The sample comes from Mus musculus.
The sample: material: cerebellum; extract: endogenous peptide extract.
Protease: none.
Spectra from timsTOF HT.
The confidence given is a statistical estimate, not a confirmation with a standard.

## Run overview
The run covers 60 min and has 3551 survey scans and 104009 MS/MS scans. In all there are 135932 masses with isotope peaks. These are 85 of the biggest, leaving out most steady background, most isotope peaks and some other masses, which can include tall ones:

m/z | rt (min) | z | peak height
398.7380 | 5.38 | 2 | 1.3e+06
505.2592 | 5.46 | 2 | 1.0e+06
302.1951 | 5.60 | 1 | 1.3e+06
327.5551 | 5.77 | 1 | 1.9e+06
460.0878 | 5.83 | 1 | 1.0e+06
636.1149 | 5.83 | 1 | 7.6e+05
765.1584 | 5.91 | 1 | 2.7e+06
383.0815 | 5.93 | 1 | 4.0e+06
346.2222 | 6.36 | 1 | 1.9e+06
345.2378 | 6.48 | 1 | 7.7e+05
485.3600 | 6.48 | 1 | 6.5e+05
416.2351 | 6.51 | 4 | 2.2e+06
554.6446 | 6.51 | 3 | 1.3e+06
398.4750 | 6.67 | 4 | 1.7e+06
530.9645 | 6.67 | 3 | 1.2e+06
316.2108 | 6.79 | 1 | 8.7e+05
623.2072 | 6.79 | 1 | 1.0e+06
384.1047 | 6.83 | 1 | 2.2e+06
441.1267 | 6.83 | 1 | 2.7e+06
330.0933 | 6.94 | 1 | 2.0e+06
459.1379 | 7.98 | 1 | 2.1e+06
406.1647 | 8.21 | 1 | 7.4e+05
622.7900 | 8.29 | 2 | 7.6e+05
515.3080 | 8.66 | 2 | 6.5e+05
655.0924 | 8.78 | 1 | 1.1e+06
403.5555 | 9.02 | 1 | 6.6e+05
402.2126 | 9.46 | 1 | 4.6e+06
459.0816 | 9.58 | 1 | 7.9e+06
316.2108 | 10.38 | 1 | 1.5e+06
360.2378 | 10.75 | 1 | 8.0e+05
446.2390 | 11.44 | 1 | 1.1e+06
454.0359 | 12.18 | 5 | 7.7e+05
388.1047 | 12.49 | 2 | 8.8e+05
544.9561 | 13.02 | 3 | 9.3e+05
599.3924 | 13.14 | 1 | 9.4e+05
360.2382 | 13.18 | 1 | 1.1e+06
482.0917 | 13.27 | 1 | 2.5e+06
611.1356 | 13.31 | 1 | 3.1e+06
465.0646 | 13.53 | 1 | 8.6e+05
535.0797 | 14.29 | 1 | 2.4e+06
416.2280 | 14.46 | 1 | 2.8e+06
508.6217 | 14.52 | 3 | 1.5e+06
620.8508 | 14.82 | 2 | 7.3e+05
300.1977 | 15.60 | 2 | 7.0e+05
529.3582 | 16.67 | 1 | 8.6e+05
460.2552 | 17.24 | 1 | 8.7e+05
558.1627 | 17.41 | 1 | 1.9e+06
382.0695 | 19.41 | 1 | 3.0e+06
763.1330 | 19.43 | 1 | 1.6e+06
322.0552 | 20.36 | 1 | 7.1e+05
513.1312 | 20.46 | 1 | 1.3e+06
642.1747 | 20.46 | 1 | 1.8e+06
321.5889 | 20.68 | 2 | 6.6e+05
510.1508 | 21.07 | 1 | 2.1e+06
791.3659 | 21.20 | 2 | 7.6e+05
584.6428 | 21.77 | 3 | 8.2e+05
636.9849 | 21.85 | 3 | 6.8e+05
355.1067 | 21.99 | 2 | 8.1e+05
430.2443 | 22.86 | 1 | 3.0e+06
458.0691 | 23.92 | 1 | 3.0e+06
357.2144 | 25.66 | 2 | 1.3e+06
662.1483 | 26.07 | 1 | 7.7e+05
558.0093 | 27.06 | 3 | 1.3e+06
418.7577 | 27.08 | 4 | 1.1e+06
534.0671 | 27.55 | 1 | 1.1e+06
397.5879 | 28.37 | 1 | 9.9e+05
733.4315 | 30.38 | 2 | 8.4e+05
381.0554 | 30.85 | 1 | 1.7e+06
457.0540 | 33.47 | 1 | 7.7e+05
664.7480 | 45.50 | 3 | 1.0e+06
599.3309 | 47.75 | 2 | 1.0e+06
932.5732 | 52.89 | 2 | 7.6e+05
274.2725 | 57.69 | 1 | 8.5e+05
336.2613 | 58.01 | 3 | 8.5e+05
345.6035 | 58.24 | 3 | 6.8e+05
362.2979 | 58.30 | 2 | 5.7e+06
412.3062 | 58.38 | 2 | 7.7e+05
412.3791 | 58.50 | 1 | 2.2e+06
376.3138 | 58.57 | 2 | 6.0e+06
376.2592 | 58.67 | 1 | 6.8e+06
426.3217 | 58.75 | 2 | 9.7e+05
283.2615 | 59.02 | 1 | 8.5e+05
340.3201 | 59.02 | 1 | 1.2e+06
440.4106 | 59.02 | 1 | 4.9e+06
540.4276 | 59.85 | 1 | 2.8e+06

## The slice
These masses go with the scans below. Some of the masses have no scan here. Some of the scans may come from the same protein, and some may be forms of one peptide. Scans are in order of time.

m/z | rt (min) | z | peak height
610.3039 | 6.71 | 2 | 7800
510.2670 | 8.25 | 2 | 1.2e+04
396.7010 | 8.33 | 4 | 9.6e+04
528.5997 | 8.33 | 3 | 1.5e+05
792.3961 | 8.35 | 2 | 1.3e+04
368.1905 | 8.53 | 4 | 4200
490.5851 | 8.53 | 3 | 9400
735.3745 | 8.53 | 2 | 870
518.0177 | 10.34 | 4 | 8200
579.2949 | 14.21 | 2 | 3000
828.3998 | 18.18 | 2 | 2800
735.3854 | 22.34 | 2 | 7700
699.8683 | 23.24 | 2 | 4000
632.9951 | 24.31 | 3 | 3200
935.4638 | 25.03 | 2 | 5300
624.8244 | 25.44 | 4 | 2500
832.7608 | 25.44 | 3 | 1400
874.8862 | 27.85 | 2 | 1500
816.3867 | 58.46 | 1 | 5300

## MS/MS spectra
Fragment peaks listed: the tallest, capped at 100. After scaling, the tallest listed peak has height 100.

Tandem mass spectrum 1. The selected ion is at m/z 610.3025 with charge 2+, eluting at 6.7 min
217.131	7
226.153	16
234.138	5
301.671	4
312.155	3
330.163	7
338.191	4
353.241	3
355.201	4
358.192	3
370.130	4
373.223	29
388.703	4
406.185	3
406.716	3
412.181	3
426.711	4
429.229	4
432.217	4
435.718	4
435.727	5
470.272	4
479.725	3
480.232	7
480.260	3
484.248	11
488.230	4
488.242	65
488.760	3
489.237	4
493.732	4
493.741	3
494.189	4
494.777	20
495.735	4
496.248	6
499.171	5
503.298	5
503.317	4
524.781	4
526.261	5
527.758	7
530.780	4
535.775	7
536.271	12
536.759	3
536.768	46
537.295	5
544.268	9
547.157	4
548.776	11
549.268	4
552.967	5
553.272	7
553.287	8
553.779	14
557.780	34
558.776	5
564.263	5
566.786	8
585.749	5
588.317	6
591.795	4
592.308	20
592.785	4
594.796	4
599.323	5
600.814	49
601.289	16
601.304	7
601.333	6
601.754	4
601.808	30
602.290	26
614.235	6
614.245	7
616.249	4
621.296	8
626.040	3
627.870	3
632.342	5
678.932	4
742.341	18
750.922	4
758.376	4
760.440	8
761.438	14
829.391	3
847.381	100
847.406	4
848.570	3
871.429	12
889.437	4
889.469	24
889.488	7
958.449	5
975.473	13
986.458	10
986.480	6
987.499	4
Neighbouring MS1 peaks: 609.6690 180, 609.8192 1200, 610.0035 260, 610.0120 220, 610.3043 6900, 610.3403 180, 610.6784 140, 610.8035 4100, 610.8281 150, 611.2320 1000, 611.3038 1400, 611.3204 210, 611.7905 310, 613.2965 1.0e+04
Likeliest peptide: FPKPEGSQDKS [secure, 99%]
Interpreted peaks: 847.381 (y8); 488.242 (y9²⁺); 536.768 (y10²⁺); 557.780 (b10²⁺); 373.223 (b3); 601.289 (precursor-H2O²⁺); 975.473 (y9); 871.429 (b8); 548.776 (b10-H2O²⁺); 986.458 (b9); 527.758 (y10-H2O²⁺); 217.131 (a2); 614.245 (int(PEGSQD)); 599.323 (b5); 564.263 (y5); 958.449 (y9-NH3); 470.272 (b4); 549.268 (b10-NH3²⁺); 493.732 (b9²⁺); 479.725 (y9-NH3²⁺)

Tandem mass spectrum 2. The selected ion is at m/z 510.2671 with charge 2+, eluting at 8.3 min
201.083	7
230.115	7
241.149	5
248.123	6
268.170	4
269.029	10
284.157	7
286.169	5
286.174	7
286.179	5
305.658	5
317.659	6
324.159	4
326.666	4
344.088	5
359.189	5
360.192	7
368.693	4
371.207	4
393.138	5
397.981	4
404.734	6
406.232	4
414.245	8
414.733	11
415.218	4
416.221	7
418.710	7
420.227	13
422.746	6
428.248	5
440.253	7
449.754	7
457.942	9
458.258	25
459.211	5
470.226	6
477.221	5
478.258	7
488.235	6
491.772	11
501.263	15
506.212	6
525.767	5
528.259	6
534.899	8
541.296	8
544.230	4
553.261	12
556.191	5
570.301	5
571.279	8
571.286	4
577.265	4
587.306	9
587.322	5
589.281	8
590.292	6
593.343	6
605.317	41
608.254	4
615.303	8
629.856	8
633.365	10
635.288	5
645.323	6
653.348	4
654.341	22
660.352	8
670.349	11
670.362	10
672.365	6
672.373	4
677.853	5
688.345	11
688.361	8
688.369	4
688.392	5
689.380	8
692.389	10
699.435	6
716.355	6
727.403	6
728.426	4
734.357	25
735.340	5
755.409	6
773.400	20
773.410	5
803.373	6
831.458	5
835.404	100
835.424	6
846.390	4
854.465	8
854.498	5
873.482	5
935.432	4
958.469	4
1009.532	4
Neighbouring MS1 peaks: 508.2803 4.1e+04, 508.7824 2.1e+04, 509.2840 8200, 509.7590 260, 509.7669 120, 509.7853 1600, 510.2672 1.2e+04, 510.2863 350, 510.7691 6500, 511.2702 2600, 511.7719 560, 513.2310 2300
Likeliest peptide: AITEKETVE [secure, 99%]
Interpreted peaks: 835.404 (y7); 605.317 (y5); 734.357 (y6); 458.258 (int(KETV)); 654.341 (b6-H2O); 773.400 (b7); 501.263 (precursor-H2O²⁺); 587.306 (y5-H2O); 854.465 (b8-H2O); 286.174 (b3); 488.235 (int(TEKE)); 716.355 (y6-H2O); 672.365 (b6); 459.211 (y4-H2O); 477.221 (y4); 268.170 (b3-H2O); 415.218 (b4)

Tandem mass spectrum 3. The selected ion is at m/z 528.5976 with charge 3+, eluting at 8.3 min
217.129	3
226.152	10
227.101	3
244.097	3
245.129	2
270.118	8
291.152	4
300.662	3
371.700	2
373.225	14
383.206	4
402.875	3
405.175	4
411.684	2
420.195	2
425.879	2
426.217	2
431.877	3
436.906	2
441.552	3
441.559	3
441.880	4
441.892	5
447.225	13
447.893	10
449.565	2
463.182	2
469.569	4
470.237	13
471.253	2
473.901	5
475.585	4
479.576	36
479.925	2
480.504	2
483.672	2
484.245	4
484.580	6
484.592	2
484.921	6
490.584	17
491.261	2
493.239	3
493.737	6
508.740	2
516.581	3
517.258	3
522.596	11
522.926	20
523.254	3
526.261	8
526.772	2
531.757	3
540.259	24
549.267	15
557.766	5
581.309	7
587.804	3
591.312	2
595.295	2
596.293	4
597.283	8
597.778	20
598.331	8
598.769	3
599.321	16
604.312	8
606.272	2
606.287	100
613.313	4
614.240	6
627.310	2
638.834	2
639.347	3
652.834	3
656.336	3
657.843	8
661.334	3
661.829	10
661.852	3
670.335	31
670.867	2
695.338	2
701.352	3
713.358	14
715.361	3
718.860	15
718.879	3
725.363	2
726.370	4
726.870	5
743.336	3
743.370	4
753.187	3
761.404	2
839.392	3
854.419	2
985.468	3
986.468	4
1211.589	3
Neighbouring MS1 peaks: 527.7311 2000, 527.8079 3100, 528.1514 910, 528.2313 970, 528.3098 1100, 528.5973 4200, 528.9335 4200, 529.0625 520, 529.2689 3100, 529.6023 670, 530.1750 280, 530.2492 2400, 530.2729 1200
Against scan 1, this peptide measures about 364.18 Da heavier. Recurring here: scan 1's b3, b5, b9 and b9²⁺. Moved by the same mass, divided by the ion's charge: scan 1's y9²⁺ to 670.335 (y12²⁺ here), y10²⁺ to 718.860 (y13²⁺ here).
Likeliest peptide: FPKPEGSQDKSLHN [secure, 99%]
Interpreted peaks: 606.287 (y11²⁺); 479.576 (y13³⁺); 670.335 (y12²⁺); 522.926 (precursor-NH3³⁺); 597.778 (y11-NH3²⁺); 599.321 (b5); 549.267 (b10-NH3²⁺); 718.860 (y13²⁺); 713.358 (y6); 373.225 (b3); 470.237 (y4); 447.225 (y12³⁺); 522.596 (precursor-H2O³⁺); 661.829 (y12-NH3²⁺); 598.331 (y5); 597.283 (y11-H2O²⁺); 270.118 (y2); 657.843 (b12²⁺); 581.309 (b5-H2O); 614.240 (int(PEGSQD)); 493.737 (b9²⁺); 557.766 (y10²⁺); 726.870 (b13²⁺ M+1); 743.370 (b7); 291.152 (y5-NH3²⁺); 383.206 (y3); 986.468 (b9); 726.370 (b13²⁺); 227.101 (int(PE)); 493.239 (y9²⁺); 656.336 (b6); 661.334 (y12-H2O²⁺); 985.468 (y9); 245.129 (b2); 695.338 (y6-H2O); 725.363 (b7-H2O); 854.419 (b8-NH3)

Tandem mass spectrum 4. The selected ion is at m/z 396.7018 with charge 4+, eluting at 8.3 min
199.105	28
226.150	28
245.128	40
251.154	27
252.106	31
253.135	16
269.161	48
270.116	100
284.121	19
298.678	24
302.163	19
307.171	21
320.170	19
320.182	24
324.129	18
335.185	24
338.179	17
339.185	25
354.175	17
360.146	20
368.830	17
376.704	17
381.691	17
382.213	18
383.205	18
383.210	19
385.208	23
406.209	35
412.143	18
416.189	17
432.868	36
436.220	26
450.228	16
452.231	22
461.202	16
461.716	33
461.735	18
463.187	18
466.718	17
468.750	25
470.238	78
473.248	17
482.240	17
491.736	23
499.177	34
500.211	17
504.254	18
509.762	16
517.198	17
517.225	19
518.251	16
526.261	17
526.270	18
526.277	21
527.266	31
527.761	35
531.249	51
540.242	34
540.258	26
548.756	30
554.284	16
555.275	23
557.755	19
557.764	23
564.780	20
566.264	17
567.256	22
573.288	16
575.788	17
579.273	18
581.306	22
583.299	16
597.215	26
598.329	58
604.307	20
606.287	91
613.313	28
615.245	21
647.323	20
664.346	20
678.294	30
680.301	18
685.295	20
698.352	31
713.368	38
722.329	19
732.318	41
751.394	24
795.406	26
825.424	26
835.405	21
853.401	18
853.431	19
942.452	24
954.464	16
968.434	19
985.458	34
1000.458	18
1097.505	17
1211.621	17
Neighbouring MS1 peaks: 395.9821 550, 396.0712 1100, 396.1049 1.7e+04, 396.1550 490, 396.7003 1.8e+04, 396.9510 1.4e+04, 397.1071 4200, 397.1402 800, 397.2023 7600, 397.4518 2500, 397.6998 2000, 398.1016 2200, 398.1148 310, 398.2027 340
The same neutral mass as scan 3, at another charge and at about the same time. Shared peaks include scan 3's y2, y3, y4, y5, y6, y9, y10²⁺ and y11²⁺.
Likeliest peptide: FPKPEGSQDKSLHN [secure, 99%]
Interpreted peaks: 270.116 (y2); 606.287 (y11²⁺); 470.238 (y4); 598.329 (y5); 245.128 (b2); 713.368 (y6); 985.458 (y9); 548.756 (y10-H2O²⁺); 436.220 (b8²⁺); 557.764 (y10²⁺); 452.231 (y4-H2O); 581.306 (b5-H2O); 853.431 (b8-H2O); 968.434 (b9-H2O); 383.205 (y3); 1097.505 (b10-NH3)

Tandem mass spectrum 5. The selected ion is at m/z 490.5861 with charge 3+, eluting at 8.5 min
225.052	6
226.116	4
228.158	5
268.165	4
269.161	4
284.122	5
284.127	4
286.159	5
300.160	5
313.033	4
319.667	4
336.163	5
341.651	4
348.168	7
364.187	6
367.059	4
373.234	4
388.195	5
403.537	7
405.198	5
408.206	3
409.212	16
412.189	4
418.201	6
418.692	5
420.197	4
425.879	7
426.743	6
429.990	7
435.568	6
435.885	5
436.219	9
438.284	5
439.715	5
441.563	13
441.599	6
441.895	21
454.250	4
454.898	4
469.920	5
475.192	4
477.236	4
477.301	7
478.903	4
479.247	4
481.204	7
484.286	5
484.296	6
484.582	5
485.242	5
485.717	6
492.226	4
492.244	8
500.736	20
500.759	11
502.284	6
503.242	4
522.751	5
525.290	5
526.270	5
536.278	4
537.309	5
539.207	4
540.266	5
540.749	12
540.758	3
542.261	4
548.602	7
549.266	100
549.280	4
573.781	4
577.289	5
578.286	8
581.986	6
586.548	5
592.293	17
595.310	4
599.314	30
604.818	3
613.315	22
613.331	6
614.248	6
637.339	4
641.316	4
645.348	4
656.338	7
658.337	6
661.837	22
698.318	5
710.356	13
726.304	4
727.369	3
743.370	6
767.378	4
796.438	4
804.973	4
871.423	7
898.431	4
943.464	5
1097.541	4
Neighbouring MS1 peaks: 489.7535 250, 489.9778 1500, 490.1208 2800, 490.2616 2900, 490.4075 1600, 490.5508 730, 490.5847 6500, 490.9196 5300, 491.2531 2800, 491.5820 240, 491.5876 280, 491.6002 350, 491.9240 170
Against scan 3, the neutral mass is about 114.03 Da lighter. The peaks in common include scan 3's b5, b6 and b7. Shifted by that mass, divided by the ion's charge: scan 3's y5 to 484.286 (y4 here), y10²⁺ to 500.736 (y9²⁺ here), y11²⁺ to 549.266 (y10²⁺ here), y12²⁺ to 613.315 (y11²⁺ here), y12³⁺ to 409.212 (y11³⁺ here).
Likeliest peptide: FPKPEGSQDKSLH [secure, 99%]
Interpreted peaks: 549.266 (y10²⁺); 599.314 (b5); 661.837 (y12²⁺); 613.315 (y11²⁺); 441.895 (y12³⁺ M+1); 500.736 (y9²⁺); 592.293 (b11-H2O²⁺); 409.212 (y11³⁺); 441.563 (y12³⁺); 710.356 (y6-NH3); 540.749 (y10-NH3²⁺); 436.219 (b8²⁺); 656.338 (b6); 871.423 (b8); 743.370 (b7); 364.187 (y6²⁺); 300.160 (b5²⁺); 540.266 (y10-H2O²⁺); 284.122 (int(PEG)); 484.582 (precursor-H2O³⁺); 484.286 (y4); 1097.541 (y10); 492.226 (y9-NH3²⁺); 319.667 (b6-H2O²⁺); 269.161 (y2); 727.369 (y6)

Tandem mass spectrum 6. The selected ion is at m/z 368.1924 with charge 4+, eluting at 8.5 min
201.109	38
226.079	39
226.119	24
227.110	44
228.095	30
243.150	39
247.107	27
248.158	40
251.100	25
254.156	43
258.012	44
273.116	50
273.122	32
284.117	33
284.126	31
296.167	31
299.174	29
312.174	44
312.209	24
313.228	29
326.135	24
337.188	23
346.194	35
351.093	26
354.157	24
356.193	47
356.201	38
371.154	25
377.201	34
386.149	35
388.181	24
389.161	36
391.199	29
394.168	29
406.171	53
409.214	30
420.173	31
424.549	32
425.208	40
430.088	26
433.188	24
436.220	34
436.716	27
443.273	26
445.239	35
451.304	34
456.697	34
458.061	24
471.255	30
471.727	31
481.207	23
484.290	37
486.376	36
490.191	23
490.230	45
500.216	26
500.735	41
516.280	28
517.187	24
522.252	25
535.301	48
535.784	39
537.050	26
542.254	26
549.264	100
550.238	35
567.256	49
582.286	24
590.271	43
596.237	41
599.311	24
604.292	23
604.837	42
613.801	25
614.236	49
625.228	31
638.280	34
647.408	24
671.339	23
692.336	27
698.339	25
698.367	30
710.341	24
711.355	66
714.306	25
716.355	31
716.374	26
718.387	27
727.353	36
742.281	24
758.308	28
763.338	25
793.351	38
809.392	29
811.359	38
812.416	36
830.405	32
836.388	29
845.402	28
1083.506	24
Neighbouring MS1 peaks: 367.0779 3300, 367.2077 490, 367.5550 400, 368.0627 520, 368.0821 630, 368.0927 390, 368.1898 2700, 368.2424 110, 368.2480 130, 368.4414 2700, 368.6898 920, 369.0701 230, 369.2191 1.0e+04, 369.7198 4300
Same neutral mass as scan 5, at another charge and at about the same time. Shared peaks include that scan's b5, b8²⁺, y4, y9²⁺, y10²⁺ and y11³⁺.
Likeliest peptide: FPKPEGSQDKSLH [probable, 90%]
Interpreted peaks: 549.264 (y10²⁺); 356.193 (y3); 500.735 (y9²⁺); 484.290 (y4); 436.220 (b8²⁺); 409.214 (y11³⁺); 599.311 (b5); 710.341 (y6-NH3); 582.286 (b5-NH3)

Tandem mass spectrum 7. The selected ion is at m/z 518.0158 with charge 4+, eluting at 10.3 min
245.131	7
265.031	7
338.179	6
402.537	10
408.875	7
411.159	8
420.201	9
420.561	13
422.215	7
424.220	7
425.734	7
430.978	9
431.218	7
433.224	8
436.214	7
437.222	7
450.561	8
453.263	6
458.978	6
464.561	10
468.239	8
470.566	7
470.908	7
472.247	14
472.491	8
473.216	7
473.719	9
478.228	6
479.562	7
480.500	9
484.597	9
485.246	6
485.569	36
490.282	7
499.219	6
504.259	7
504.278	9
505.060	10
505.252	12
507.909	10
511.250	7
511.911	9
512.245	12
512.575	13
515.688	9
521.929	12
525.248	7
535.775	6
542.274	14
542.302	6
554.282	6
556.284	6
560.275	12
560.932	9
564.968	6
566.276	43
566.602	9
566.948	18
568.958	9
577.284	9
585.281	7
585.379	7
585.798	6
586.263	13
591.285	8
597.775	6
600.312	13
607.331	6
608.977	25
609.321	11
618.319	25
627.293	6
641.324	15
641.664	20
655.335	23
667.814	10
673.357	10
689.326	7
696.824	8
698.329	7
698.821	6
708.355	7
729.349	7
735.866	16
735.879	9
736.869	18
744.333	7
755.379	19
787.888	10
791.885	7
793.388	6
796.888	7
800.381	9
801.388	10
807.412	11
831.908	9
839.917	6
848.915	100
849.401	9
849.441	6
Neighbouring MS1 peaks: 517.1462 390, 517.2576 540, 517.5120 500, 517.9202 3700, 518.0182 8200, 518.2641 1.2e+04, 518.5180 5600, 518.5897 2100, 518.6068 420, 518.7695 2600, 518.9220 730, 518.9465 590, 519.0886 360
Against scan 4, the neutral mass is about 485.26 Da heavier. The peaks in common include that scan's b2 and b8²⁺. Shifted by that mass, divided by the ion's charge: that scan's y2 to 755.379 (y6 here), y10²⁺ to 800.381 (y14²⁺ here), y11²⁺ to 848.915 (y15²⁺ here).
Likeliest peptide: FPKPEGSQDKSLHNRELS [secure, 99%]
Interpreted peaks: 848.915 (y15²⁺); 566.276 (y15³⁺); 618.319 (y5); 608.977 (y16³⁺); 655.335 (b17³⁺); 641.664 (y17³⁺ M+1); 755.379 (y6); 735.866 (y13²⁺); 641.324 (y17³⁺); 600.312 (y5-H2O); 800.381 (y14²⁺); 504.278 (y4); 791.885 (y14-NH3²⁺); 245.131 (b2); 436.214 (b8²⁺); 425.734 (y7-H2O²⁺); 338.179 (int(SLH)); 542.302 (y9²⁺); 839.917 (y15-H2O²⁺)

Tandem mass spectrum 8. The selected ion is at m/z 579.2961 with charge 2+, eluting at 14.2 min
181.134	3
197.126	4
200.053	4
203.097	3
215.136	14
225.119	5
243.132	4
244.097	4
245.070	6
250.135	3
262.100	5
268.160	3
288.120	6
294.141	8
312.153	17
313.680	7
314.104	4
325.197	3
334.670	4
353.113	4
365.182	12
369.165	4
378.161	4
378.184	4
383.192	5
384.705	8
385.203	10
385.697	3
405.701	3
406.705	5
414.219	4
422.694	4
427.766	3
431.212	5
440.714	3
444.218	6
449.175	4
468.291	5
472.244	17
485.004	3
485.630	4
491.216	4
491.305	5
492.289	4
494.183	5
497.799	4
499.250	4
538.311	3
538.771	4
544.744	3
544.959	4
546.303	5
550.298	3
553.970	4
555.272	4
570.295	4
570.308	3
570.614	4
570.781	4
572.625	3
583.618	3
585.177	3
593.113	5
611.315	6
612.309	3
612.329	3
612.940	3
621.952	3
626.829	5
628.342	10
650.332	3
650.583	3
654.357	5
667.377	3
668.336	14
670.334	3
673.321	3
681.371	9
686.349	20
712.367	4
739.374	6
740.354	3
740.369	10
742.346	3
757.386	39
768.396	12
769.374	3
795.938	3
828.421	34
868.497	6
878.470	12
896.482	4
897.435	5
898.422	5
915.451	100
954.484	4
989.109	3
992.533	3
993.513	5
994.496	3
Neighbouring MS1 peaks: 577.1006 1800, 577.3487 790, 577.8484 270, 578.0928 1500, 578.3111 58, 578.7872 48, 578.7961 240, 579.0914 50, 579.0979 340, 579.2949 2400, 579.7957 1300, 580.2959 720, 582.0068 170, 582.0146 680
Likeliest peptide: ELSAERPLNE [secure, 99%]
Interpreted peaks: 915.451 (y8); 757.386 (y6); 828.421 (y7); 686.349 (b6); 472.244 (y4); 312.153 (b3-H2O); 215.136 (a2); 668.336 (b6-H2O); 878.470 (b8-H2O); 628.342 (y5); 444.218 (int(SAER)); 611.315 (y5-NH3); 288.120 (int(SAE)); 739.374 (y6-H2O); 898.422 (y8-NH3); 897.435 (y8-H2O); 262.100 (y2); 383.192 (b4-H2O); 993.513 (b9-NH3); 896.482 (b8); 334.670 (b6-H2O²⁺); 243.132 (b2); 570.295 (precursor-H2O²⁺); 570.781 (precursor-NH3²⁺); 244.097 (y2-H2O); 740.354 (y6-NH3); 992.533 (b9-H2O); 405.701 (y7-H2O²⁺)

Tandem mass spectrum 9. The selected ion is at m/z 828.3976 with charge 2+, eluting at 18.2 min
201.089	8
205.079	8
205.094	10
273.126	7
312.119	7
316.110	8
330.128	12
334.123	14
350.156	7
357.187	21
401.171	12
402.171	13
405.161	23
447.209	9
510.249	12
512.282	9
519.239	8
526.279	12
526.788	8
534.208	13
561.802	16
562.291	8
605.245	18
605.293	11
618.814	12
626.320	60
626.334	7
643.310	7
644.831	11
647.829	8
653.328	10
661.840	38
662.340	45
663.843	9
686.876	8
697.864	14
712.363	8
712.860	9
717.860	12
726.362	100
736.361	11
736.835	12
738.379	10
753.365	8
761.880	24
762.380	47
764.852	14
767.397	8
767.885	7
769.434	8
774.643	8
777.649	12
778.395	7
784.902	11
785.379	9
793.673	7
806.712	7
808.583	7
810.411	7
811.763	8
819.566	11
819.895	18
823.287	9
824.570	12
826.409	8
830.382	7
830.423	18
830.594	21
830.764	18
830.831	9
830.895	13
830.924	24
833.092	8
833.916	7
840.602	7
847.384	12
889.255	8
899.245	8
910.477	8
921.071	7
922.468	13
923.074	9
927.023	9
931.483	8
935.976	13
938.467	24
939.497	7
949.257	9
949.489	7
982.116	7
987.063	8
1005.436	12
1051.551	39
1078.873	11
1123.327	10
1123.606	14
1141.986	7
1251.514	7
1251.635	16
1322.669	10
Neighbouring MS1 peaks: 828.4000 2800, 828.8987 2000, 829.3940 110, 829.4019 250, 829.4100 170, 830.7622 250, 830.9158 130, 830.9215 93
Likeliest peptide: AERPLNEQIAEAEAD [secure, 99%]
Interpreted peaks: 726.362 (b13²⁺); 626.320 (b11²⁺); 662.340 (b12²⁺ M+1); 1051.551 (b9); 661.840 (b12²⁺); 761.880 (b14²⁺); 938.467 (b8); 405.161 (y4); 357.187 (b3); 819.895 (precursor-NH3²⁺); 605.245 (y6); 561.802 (b10²⁺); 1251.635 (b11); 334.123 (y3); 534.208 (y5); 330.128 (int(EAE)); 526.279 (b9²⁺); 653.328 (b12-NH3²⁺); 1322.669 (b12); 910.477 (a8); 753.365 (b14-NH3²⁺); 205.079 (y2); 201.089 (b2); 316.110 (y3-H2O); 312.119 (int(EAE-H2O)); 810.411 (b7)

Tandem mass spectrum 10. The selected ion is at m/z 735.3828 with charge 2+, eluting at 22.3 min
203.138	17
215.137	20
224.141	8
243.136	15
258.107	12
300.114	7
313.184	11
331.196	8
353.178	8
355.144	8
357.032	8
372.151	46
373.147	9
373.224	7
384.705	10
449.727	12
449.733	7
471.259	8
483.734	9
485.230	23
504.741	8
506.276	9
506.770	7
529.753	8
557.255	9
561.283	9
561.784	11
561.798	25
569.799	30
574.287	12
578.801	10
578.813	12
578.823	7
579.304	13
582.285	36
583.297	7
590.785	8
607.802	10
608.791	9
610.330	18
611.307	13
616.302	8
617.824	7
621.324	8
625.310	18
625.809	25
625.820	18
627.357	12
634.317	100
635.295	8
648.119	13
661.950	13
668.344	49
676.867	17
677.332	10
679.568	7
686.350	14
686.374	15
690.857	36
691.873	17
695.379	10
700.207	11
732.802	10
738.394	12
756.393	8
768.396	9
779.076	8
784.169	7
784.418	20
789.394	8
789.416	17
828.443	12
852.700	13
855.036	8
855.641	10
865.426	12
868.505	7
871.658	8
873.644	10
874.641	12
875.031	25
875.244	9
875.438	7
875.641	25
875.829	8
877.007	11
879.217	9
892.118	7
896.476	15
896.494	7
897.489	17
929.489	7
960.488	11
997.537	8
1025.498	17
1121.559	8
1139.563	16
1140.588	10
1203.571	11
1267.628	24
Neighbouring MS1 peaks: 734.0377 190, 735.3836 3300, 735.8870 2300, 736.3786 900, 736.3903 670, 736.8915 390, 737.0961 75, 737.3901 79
Against scan 8, this peptide measures about 312.17 Da heavier. The peaks in common include that scan's b2, b6 and b8. Shifted by that mass: that scan's y2 to 574.287 (y5 here), y4 to 784.418 (y7 here), y7 to 1140.588 (y10 here).
Likeliest peptide: ELSAERPLNEQIA [secure, 99%]
Interpreted peaks: 634.317 (b11²⁺); 668.344 (b6-H2O); 372.151 (int(NEQ)); 582.285 (int(PLNEQ)); 690.857 (b12²⁺); 625.809 (b11-NH3²⁺); 561.798 (y10-H2O²⁺); 1267.628 (b11); 485.230 (int(LNEQ)); 784.418 (y7); 215.137 (a2); 625.310 (b11-H2O²⁺); 203.138 (y2); 1139.563 (b10); 896.476 (b8); 243.136 (b2); 686.350 (b6); 574.287 (y5); 561.784 (b10-NH3²⁺); 313.184 (y3-H2O); 1140.588 (y10); 557.255 (y5-NH3); 561.283 (b10-H2O²⁺); 331.196 (y3); 1121.559 (b10-H2O)

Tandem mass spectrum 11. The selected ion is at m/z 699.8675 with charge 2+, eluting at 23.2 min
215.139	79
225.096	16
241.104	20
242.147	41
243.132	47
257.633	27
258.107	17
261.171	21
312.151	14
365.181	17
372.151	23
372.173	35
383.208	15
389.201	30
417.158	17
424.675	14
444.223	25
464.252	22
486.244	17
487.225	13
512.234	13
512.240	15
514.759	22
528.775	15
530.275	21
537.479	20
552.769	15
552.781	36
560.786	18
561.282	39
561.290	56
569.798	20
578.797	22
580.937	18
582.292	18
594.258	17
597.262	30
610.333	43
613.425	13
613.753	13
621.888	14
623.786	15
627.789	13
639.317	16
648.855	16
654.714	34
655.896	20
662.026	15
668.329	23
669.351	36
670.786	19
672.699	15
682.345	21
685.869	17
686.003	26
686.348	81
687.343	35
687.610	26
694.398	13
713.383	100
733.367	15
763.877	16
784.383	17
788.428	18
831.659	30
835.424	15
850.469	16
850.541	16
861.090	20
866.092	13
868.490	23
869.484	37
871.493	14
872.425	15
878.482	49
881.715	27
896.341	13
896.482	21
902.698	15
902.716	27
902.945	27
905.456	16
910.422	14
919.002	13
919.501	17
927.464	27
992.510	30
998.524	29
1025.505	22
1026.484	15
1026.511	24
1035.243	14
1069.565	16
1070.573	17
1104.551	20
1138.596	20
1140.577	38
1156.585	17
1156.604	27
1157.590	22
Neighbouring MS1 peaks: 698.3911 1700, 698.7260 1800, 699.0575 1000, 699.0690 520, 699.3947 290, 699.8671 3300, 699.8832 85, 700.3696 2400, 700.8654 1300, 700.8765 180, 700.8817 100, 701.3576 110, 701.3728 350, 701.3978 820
Relative to scan 10, this peptide measures about 71.03 Da lighter. Shared peaks include that scan's b2, b6 and b8. Shifted by that mass: scan 10's y7 to 713.383 (y6 here), y10 to 1069.565 (y9 here).
Likeliest peptide: ELSAERPLNEQI [secure, 99%]
Interpreted peaks: 713.383 (y6); 686.348 (b6); 215.139 (a2); 878.482 (b8-H2O); 243.132 (b2); 242.147 (y2-H2O); 561.282 (b10-H2O²⁺); 869.484 (y7); 372.173 (y3-NH3); 389.201 (y3); 992.510 (b9-H2O); 998.524 (y8); 1156.604 (y10); 444.223 (int(SAER)); 372.151 (int(NEQ)); 668.329 (b6-H2O); 868.490 (a8); 578.797 (y10²⁺); 896.482 (b8); 569.798 (y10-H2O²⁺); 1138.596 (y10-H2O); 1070.573 (y9 M+1); 1069.565 (y9); 312.151 (b3-H2O); 512.234 (b5-H2O)

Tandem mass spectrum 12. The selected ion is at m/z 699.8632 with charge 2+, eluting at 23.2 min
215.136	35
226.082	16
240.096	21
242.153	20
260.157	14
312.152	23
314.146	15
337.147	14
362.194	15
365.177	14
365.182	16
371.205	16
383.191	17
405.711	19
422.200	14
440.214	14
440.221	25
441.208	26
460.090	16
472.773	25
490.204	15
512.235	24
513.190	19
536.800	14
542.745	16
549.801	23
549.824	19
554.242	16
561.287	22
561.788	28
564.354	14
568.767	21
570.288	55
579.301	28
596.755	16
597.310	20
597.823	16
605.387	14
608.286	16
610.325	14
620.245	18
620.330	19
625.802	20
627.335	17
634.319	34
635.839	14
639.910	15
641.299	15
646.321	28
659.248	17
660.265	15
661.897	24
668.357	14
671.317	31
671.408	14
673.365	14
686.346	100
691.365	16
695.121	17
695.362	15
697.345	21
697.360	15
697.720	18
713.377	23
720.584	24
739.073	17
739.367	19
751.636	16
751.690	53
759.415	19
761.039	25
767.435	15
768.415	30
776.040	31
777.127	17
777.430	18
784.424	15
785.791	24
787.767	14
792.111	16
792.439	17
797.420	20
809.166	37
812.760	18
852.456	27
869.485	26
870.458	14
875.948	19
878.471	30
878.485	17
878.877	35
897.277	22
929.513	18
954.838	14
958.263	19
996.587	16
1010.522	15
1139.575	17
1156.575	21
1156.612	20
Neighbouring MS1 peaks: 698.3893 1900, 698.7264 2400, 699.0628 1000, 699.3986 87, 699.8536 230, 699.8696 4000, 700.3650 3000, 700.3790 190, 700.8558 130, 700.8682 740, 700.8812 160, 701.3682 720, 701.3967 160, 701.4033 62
The same precursor as scan 11 and at about the same time. Recurring here: that scan's b6, y6, y7 and y10.
Likeliest peptide: ELSAERPLNEQI [secure, 99%]
Interpreted peaks: 686.346 (b6); 570.288 (b10²⁺); 215.136 (a2); 634.319 (b11²⁺); 878.471 (b8-H2O); 561.788 (b10-H2O²⁺ M+1); 852.456 (y7-NH3); 869.485 (y7); 512.235 (b5-H2O); 713.377 (y6); 312.152 (b3-H2O); 561.287 (b10-H2O²⁺); 1156.612 (y10); 625.802 (b11-NH3²⁺); 383.191 (b4-H2O); 1139.575 (b10); 691.365 (precursor-NH3²⁺); 695.362 (y6-H2O); 1010.522 (b9); 260.157 (y2)

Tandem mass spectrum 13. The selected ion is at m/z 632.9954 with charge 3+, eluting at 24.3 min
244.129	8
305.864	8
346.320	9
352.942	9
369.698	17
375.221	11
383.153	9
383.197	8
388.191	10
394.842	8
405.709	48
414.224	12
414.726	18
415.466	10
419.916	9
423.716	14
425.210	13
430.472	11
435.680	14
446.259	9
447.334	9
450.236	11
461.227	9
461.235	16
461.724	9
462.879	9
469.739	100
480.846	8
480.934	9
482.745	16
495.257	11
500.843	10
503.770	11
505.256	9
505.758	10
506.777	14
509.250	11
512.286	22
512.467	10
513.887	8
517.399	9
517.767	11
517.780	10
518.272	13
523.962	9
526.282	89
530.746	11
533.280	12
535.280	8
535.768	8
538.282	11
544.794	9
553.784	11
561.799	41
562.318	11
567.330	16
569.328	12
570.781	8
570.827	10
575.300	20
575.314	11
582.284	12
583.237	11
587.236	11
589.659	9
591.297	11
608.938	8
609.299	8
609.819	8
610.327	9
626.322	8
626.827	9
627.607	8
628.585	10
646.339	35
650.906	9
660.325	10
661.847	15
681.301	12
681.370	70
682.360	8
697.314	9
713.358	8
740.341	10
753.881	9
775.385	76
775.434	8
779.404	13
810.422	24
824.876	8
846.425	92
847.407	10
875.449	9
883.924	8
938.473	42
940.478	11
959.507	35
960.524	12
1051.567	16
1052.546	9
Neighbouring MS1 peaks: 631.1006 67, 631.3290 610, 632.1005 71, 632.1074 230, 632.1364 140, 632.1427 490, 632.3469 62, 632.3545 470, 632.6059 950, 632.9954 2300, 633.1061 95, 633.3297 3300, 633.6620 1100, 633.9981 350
Against scan 9, this peptide measures about 241.18 Da heavier. Shared peaks include scan 9's b7, b8, b9, b9²⁺, b10²⁺, b11²⁺ and b12²⁺. Shifted by that mass: scan 9's y2 to 446.259 (y4 here), y3 to 575.300 (y5 here), y4 to 646.339 (y6 here), y5 to 775.385 (y7 here), y6 to 846.425 (y8 here).
Likeliest peptide: AERPLNEQIAEAEADKI [secure, 99%]
Interpreted peaks: 469.739 (b8²⁺); 846.425 (y8); 526.282 (b9²⁺); 775.385 (y7); 681.370 (b6); 405.709 (b7²⁺); 938.473 (b8); 561.799 (b10²⁺); 959.507 (y9); 646.339 (y6); 810.422 (b7); 575.300 (y5); 567.330 (b5); 1051.567 (b9); 661.847 (b12²⁺); 423.716 (y8²⁺); 518.272 (b9-NH3²⁺ M+1); 517.767 (b9-NH3²⁺); 375.221 (y3); 388.191 (y7²⁺); 446.259 (y4); 626.827 (b11²⁺ M+1); 461.227 (b8-NH3²⁺); 244.129 (int(DK)); 535.280 (y10-H2O²⁺); 713.358 (y13-H2O²⁺); 626.322 (b11²⁺); 535.768 (y10-NH3²⁺)

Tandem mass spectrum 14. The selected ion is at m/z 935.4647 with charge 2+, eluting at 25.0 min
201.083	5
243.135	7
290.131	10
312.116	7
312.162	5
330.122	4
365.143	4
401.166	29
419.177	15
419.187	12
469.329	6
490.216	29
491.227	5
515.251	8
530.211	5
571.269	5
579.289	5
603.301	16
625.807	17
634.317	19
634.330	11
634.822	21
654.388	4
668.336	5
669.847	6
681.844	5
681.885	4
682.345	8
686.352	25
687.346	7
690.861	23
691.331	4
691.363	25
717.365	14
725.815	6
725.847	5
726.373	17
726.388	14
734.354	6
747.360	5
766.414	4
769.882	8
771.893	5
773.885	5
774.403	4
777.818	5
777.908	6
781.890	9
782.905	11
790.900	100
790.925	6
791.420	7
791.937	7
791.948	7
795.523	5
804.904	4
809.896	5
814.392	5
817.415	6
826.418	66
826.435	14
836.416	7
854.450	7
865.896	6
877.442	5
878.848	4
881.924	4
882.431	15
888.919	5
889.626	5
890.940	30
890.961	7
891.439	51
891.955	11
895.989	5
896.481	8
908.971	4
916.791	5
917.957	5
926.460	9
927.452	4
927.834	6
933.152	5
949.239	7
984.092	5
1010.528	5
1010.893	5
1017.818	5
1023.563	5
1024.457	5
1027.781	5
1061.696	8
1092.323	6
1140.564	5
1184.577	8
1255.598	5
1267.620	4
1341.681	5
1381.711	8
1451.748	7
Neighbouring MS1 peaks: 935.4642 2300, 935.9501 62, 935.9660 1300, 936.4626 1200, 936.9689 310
Relative to scan 10, the neutral mass is about 400.16 Da heavier. Recurring here: that scan's b2, b6, b8, b11, b11²⁺ and b12²⁺. Shifted by that mass: that scan's y2 to 603.301 (y6 here), y7 to 1184.577 (y11 here).
Likeliest peptide: ELSAERPLNEQIAEAEA [secure, 99%]
Interpreted peaks: 790.900 (b14²⁺); 826.418 (b15²⁺); 891.439 (b16²⁺ M+1); 890.940 (b16²⁺); 490.216 (y5); 401.166 (y4-H2O); 691.363 (b12²⁺ M+1); 686.352 (b6); 690.861 (b12²⁺); 634.822 (b11²⁺ M+1); 634.317 (b11²⁺); 625.807 (b11-NH3²⁺); 726.373 (b13²⁺); 603.301 (y6); 419.177 (y4); 882.431 (b16-NH3²⁺); 717.365 (b13-H2O²⁺); 290.131 (y3); 926.460 (precursor-H2O²⁺); 781.890 (b14-H2O²⁺); 1184.577 (y11); 682.345 (b12-NH3²⁺); 896.481 (b8); 243.135 (b2); 1451.748 (b13); 817.415 (b15-H2O²⁺); 681.844 (b12-H2O²⁺); 814.392 (y15²⁺); 201.083 (y2-H2O); 1010.528 (b9); 668.336 (b6-H2O); 881.924 (b16-H2O²⁺); 1267.620 (b11)

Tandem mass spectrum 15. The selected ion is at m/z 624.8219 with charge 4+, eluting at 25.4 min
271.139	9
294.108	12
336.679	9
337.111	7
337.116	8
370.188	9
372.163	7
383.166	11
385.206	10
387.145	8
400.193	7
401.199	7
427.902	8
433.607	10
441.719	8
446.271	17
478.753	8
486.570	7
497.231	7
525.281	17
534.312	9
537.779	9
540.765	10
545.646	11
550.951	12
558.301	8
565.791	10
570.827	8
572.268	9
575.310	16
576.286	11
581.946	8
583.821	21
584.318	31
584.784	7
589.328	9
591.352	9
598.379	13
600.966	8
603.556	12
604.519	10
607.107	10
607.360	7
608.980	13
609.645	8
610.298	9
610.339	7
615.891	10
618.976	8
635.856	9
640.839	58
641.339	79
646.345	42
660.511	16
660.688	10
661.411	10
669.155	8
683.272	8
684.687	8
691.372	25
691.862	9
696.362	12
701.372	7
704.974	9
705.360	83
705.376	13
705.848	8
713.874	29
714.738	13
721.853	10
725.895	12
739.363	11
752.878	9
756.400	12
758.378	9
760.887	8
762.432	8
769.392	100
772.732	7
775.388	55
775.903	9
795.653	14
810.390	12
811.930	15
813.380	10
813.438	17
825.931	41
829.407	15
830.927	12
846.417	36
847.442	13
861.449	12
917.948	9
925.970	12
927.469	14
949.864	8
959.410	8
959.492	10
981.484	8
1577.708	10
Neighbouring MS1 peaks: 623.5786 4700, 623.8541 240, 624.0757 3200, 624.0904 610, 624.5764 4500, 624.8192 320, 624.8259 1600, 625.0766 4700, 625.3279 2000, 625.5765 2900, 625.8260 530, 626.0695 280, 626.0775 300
Compared with scan 13, the neutral mass is about 599.29 Da heavier. Recurring here: that scan's y5, y6, y7, y8 and y9. Moved by the same mass, divided by the ion's charge: that scan's b7²⁺ to 705.360 (b12²⁺ here), b8²⁺ to 769.392 (b13²⁺ here), b9²⁺ to 825.931 (b14²⁺ here), b10²⁺ to 861.449 (b15²⁺ here), b11²⁺ to 925.970 (b16²⁺ here).
Likeliest peptide: NRELSAERPLNEQIAEAEADKI [probable, 90%]
Interpreted peaks: 769.392 (b13²⁺); 705.360 (b12²⁺); 641.339 (b17³⁺); 640.839 (b11²⁺); 775.388 (y7); 646.345 (y6); 825.931 (b14²⁺); 846.417 (y8); 583.821 (b10²⁺); 575.310 (y5); 829.407 (y8-NH3); 861.449 (b15²⁺); 696.362 (b12-H2O²⁺); 550.951 (b14³⁺); 925.970 (b16²⁺); 383.166 (b3-NH3); 385.206 (int(IAEA)); 959.492 (y9); 478.753 (b8²⁺); 760.887 (b13-NH3²⁺); 400.193 (b3)

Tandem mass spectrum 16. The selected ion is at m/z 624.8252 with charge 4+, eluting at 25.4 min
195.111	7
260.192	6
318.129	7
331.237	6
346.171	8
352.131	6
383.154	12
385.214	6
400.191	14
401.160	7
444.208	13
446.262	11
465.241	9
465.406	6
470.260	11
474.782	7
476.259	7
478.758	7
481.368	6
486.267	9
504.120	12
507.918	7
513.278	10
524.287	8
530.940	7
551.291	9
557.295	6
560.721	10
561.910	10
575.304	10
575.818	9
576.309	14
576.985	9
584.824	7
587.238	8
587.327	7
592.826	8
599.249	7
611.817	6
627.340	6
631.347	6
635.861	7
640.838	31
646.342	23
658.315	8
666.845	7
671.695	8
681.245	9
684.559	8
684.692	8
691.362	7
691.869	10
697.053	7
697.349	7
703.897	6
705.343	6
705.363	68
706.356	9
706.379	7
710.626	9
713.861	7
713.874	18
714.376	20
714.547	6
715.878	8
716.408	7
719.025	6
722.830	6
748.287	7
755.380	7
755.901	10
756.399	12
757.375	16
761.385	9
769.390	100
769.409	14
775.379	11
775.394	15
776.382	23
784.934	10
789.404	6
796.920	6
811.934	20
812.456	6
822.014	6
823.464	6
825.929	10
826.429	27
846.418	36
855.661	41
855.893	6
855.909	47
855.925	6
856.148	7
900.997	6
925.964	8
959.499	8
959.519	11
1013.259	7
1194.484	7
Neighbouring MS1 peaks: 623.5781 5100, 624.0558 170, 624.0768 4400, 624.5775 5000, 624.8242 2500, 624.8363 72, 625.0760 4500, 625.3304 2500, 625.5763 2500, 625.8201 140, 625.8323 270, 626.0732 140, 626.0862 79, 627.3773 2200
The same precursor as scan 15 and at about the same time. Recurring here: that scan's b13²⁺, b14²⁺, b16²⁺, y5, y6, y7, y8 and y9.
Likeliest peptide: NRELSAERPLNEQIAEAEADKI [secure, 99%]
Interpreted peaks: 769.390 (b13²⁺); 705.363 (b12²⁺); 846.418 (y8); 640.838 (b11²⁺); 646.342 (y6); 757.375 (y7-H2O); 400.191 (b3); 444.208 (int(EADK)); 446.262 (y4); 775.379 (y7); 575.304 (y5); 825.929 (b14²⁺); 513.278 (b4); 486.267 (int(RELS)); 959.499 (y9); 925.964 (b16²⁺); 478.758 (b8²⁺); 713.861 (y13-NH3²⁺); 260.192 (y2); 557.295 (y5-H2O)

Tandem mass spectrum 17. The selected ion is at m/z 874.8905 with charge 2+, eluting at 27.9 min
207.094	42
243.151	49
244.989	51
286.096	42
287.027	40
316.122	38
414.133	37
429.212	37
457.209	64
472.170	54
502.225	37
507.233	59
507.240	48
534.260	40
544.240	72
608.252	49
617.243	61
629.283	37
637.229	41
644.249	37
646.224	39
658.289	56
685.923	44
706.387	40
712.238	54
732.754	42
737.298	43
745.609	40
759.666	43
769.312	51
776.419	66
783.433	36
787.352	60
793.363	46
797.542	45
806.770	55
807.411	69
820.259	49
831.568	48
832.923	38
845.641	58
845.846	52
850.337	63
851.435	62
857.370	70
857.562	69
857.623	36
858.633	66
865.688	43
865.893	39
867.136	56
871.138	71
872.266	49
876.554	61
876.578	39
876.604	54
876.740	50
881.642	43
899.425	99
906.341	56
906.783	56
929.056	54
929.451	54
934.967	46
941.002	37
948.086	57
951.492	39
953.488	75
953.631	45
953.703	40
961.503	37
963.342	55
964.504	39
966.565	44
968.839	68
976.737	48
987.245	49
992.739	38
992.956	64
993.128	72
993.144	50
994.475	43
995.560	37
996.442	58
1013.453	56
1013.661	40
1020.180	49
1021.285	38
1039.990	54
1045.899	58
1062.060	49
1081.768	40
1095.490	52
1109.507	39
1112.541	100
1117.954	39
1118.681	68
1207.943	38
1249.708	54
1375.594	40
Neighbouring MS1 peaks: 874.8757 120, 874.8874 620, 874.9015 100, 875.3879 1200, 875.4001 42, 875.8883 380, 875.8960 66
Likeliest peptide: SPPFDNQLNVEDADST [probable, 90%]
Interpreted peaks: 1112.541 (b10); 899.425 (b8); 544.240 (b5); 850.337 (y8); 996.442 (b9-NH3); 658.289 (b6); 1013.453 (b9); 1095.490 (b10-NH3); 769.312 (b7-NH3); 207.094 (y2); 637.229 (y6); 865.893 (precursor-H2O²⁺); 429.212 (b4)

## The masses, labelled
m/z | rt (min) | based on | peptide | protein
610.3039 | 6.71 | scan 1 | FPKPEGSQDKS | Scg3
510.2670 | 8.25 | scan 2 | AITEKETVE | Scg3
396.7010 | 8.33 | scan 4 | FPKPEGSQDKSLHN | Scg3
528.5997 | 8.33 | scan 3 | FPKPEGSQDKSLHN | Scg3
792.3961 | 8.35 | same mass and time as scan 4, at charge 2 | FPKPEGSQDKSLHN | Scg3
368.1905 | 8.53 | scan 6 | FPKPEGSQDKSLH | Scg3
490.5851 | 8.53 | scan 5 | FPKPEGSQDKSLH | Scg3
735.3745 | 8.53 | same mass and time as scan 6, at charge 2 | FPKPEGSQDKSLH | Scg3
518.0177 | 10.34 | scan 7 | FPKPEGSQDKSLHNRELS | Scg3
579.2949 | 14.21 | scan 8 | ELSAERPLNE | Scg3
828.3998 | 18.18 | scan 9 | AERPLNEQIAEAEAD | Scg3
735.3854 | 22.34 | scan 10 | ELSAERPLNEQIA | Scg3
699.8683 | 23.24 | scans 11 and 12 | ELSAERPLNEQI | Scg3
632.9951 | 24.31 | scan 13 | AERPLNEQIAEAEADKI | Scg3
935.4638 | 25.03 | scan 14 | ELSAERPLNEQIAEAEA | Scg3
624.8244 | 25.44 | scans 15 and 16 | NRELSAERPLNEQIAEAEADKI | Scg3
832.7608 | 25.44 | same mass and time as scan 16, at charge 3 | NRELSAERPLNEQIAEAEADKI | Scg3
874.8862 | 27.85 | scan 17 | SPPFDNQLNVEDADST | Scg3
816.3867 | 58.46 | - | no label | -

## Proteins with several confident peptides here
- Scans 1, 2, 3, 4, 5, 6, 7, 8, 9, 10, 11, 12, 13, 14, 15, 16 and 17: 13 peptides of Secretogranin-3 (Scg3, P47867). These scans cover residues 23-57, 83-91 and 99-114 of its 471 residues.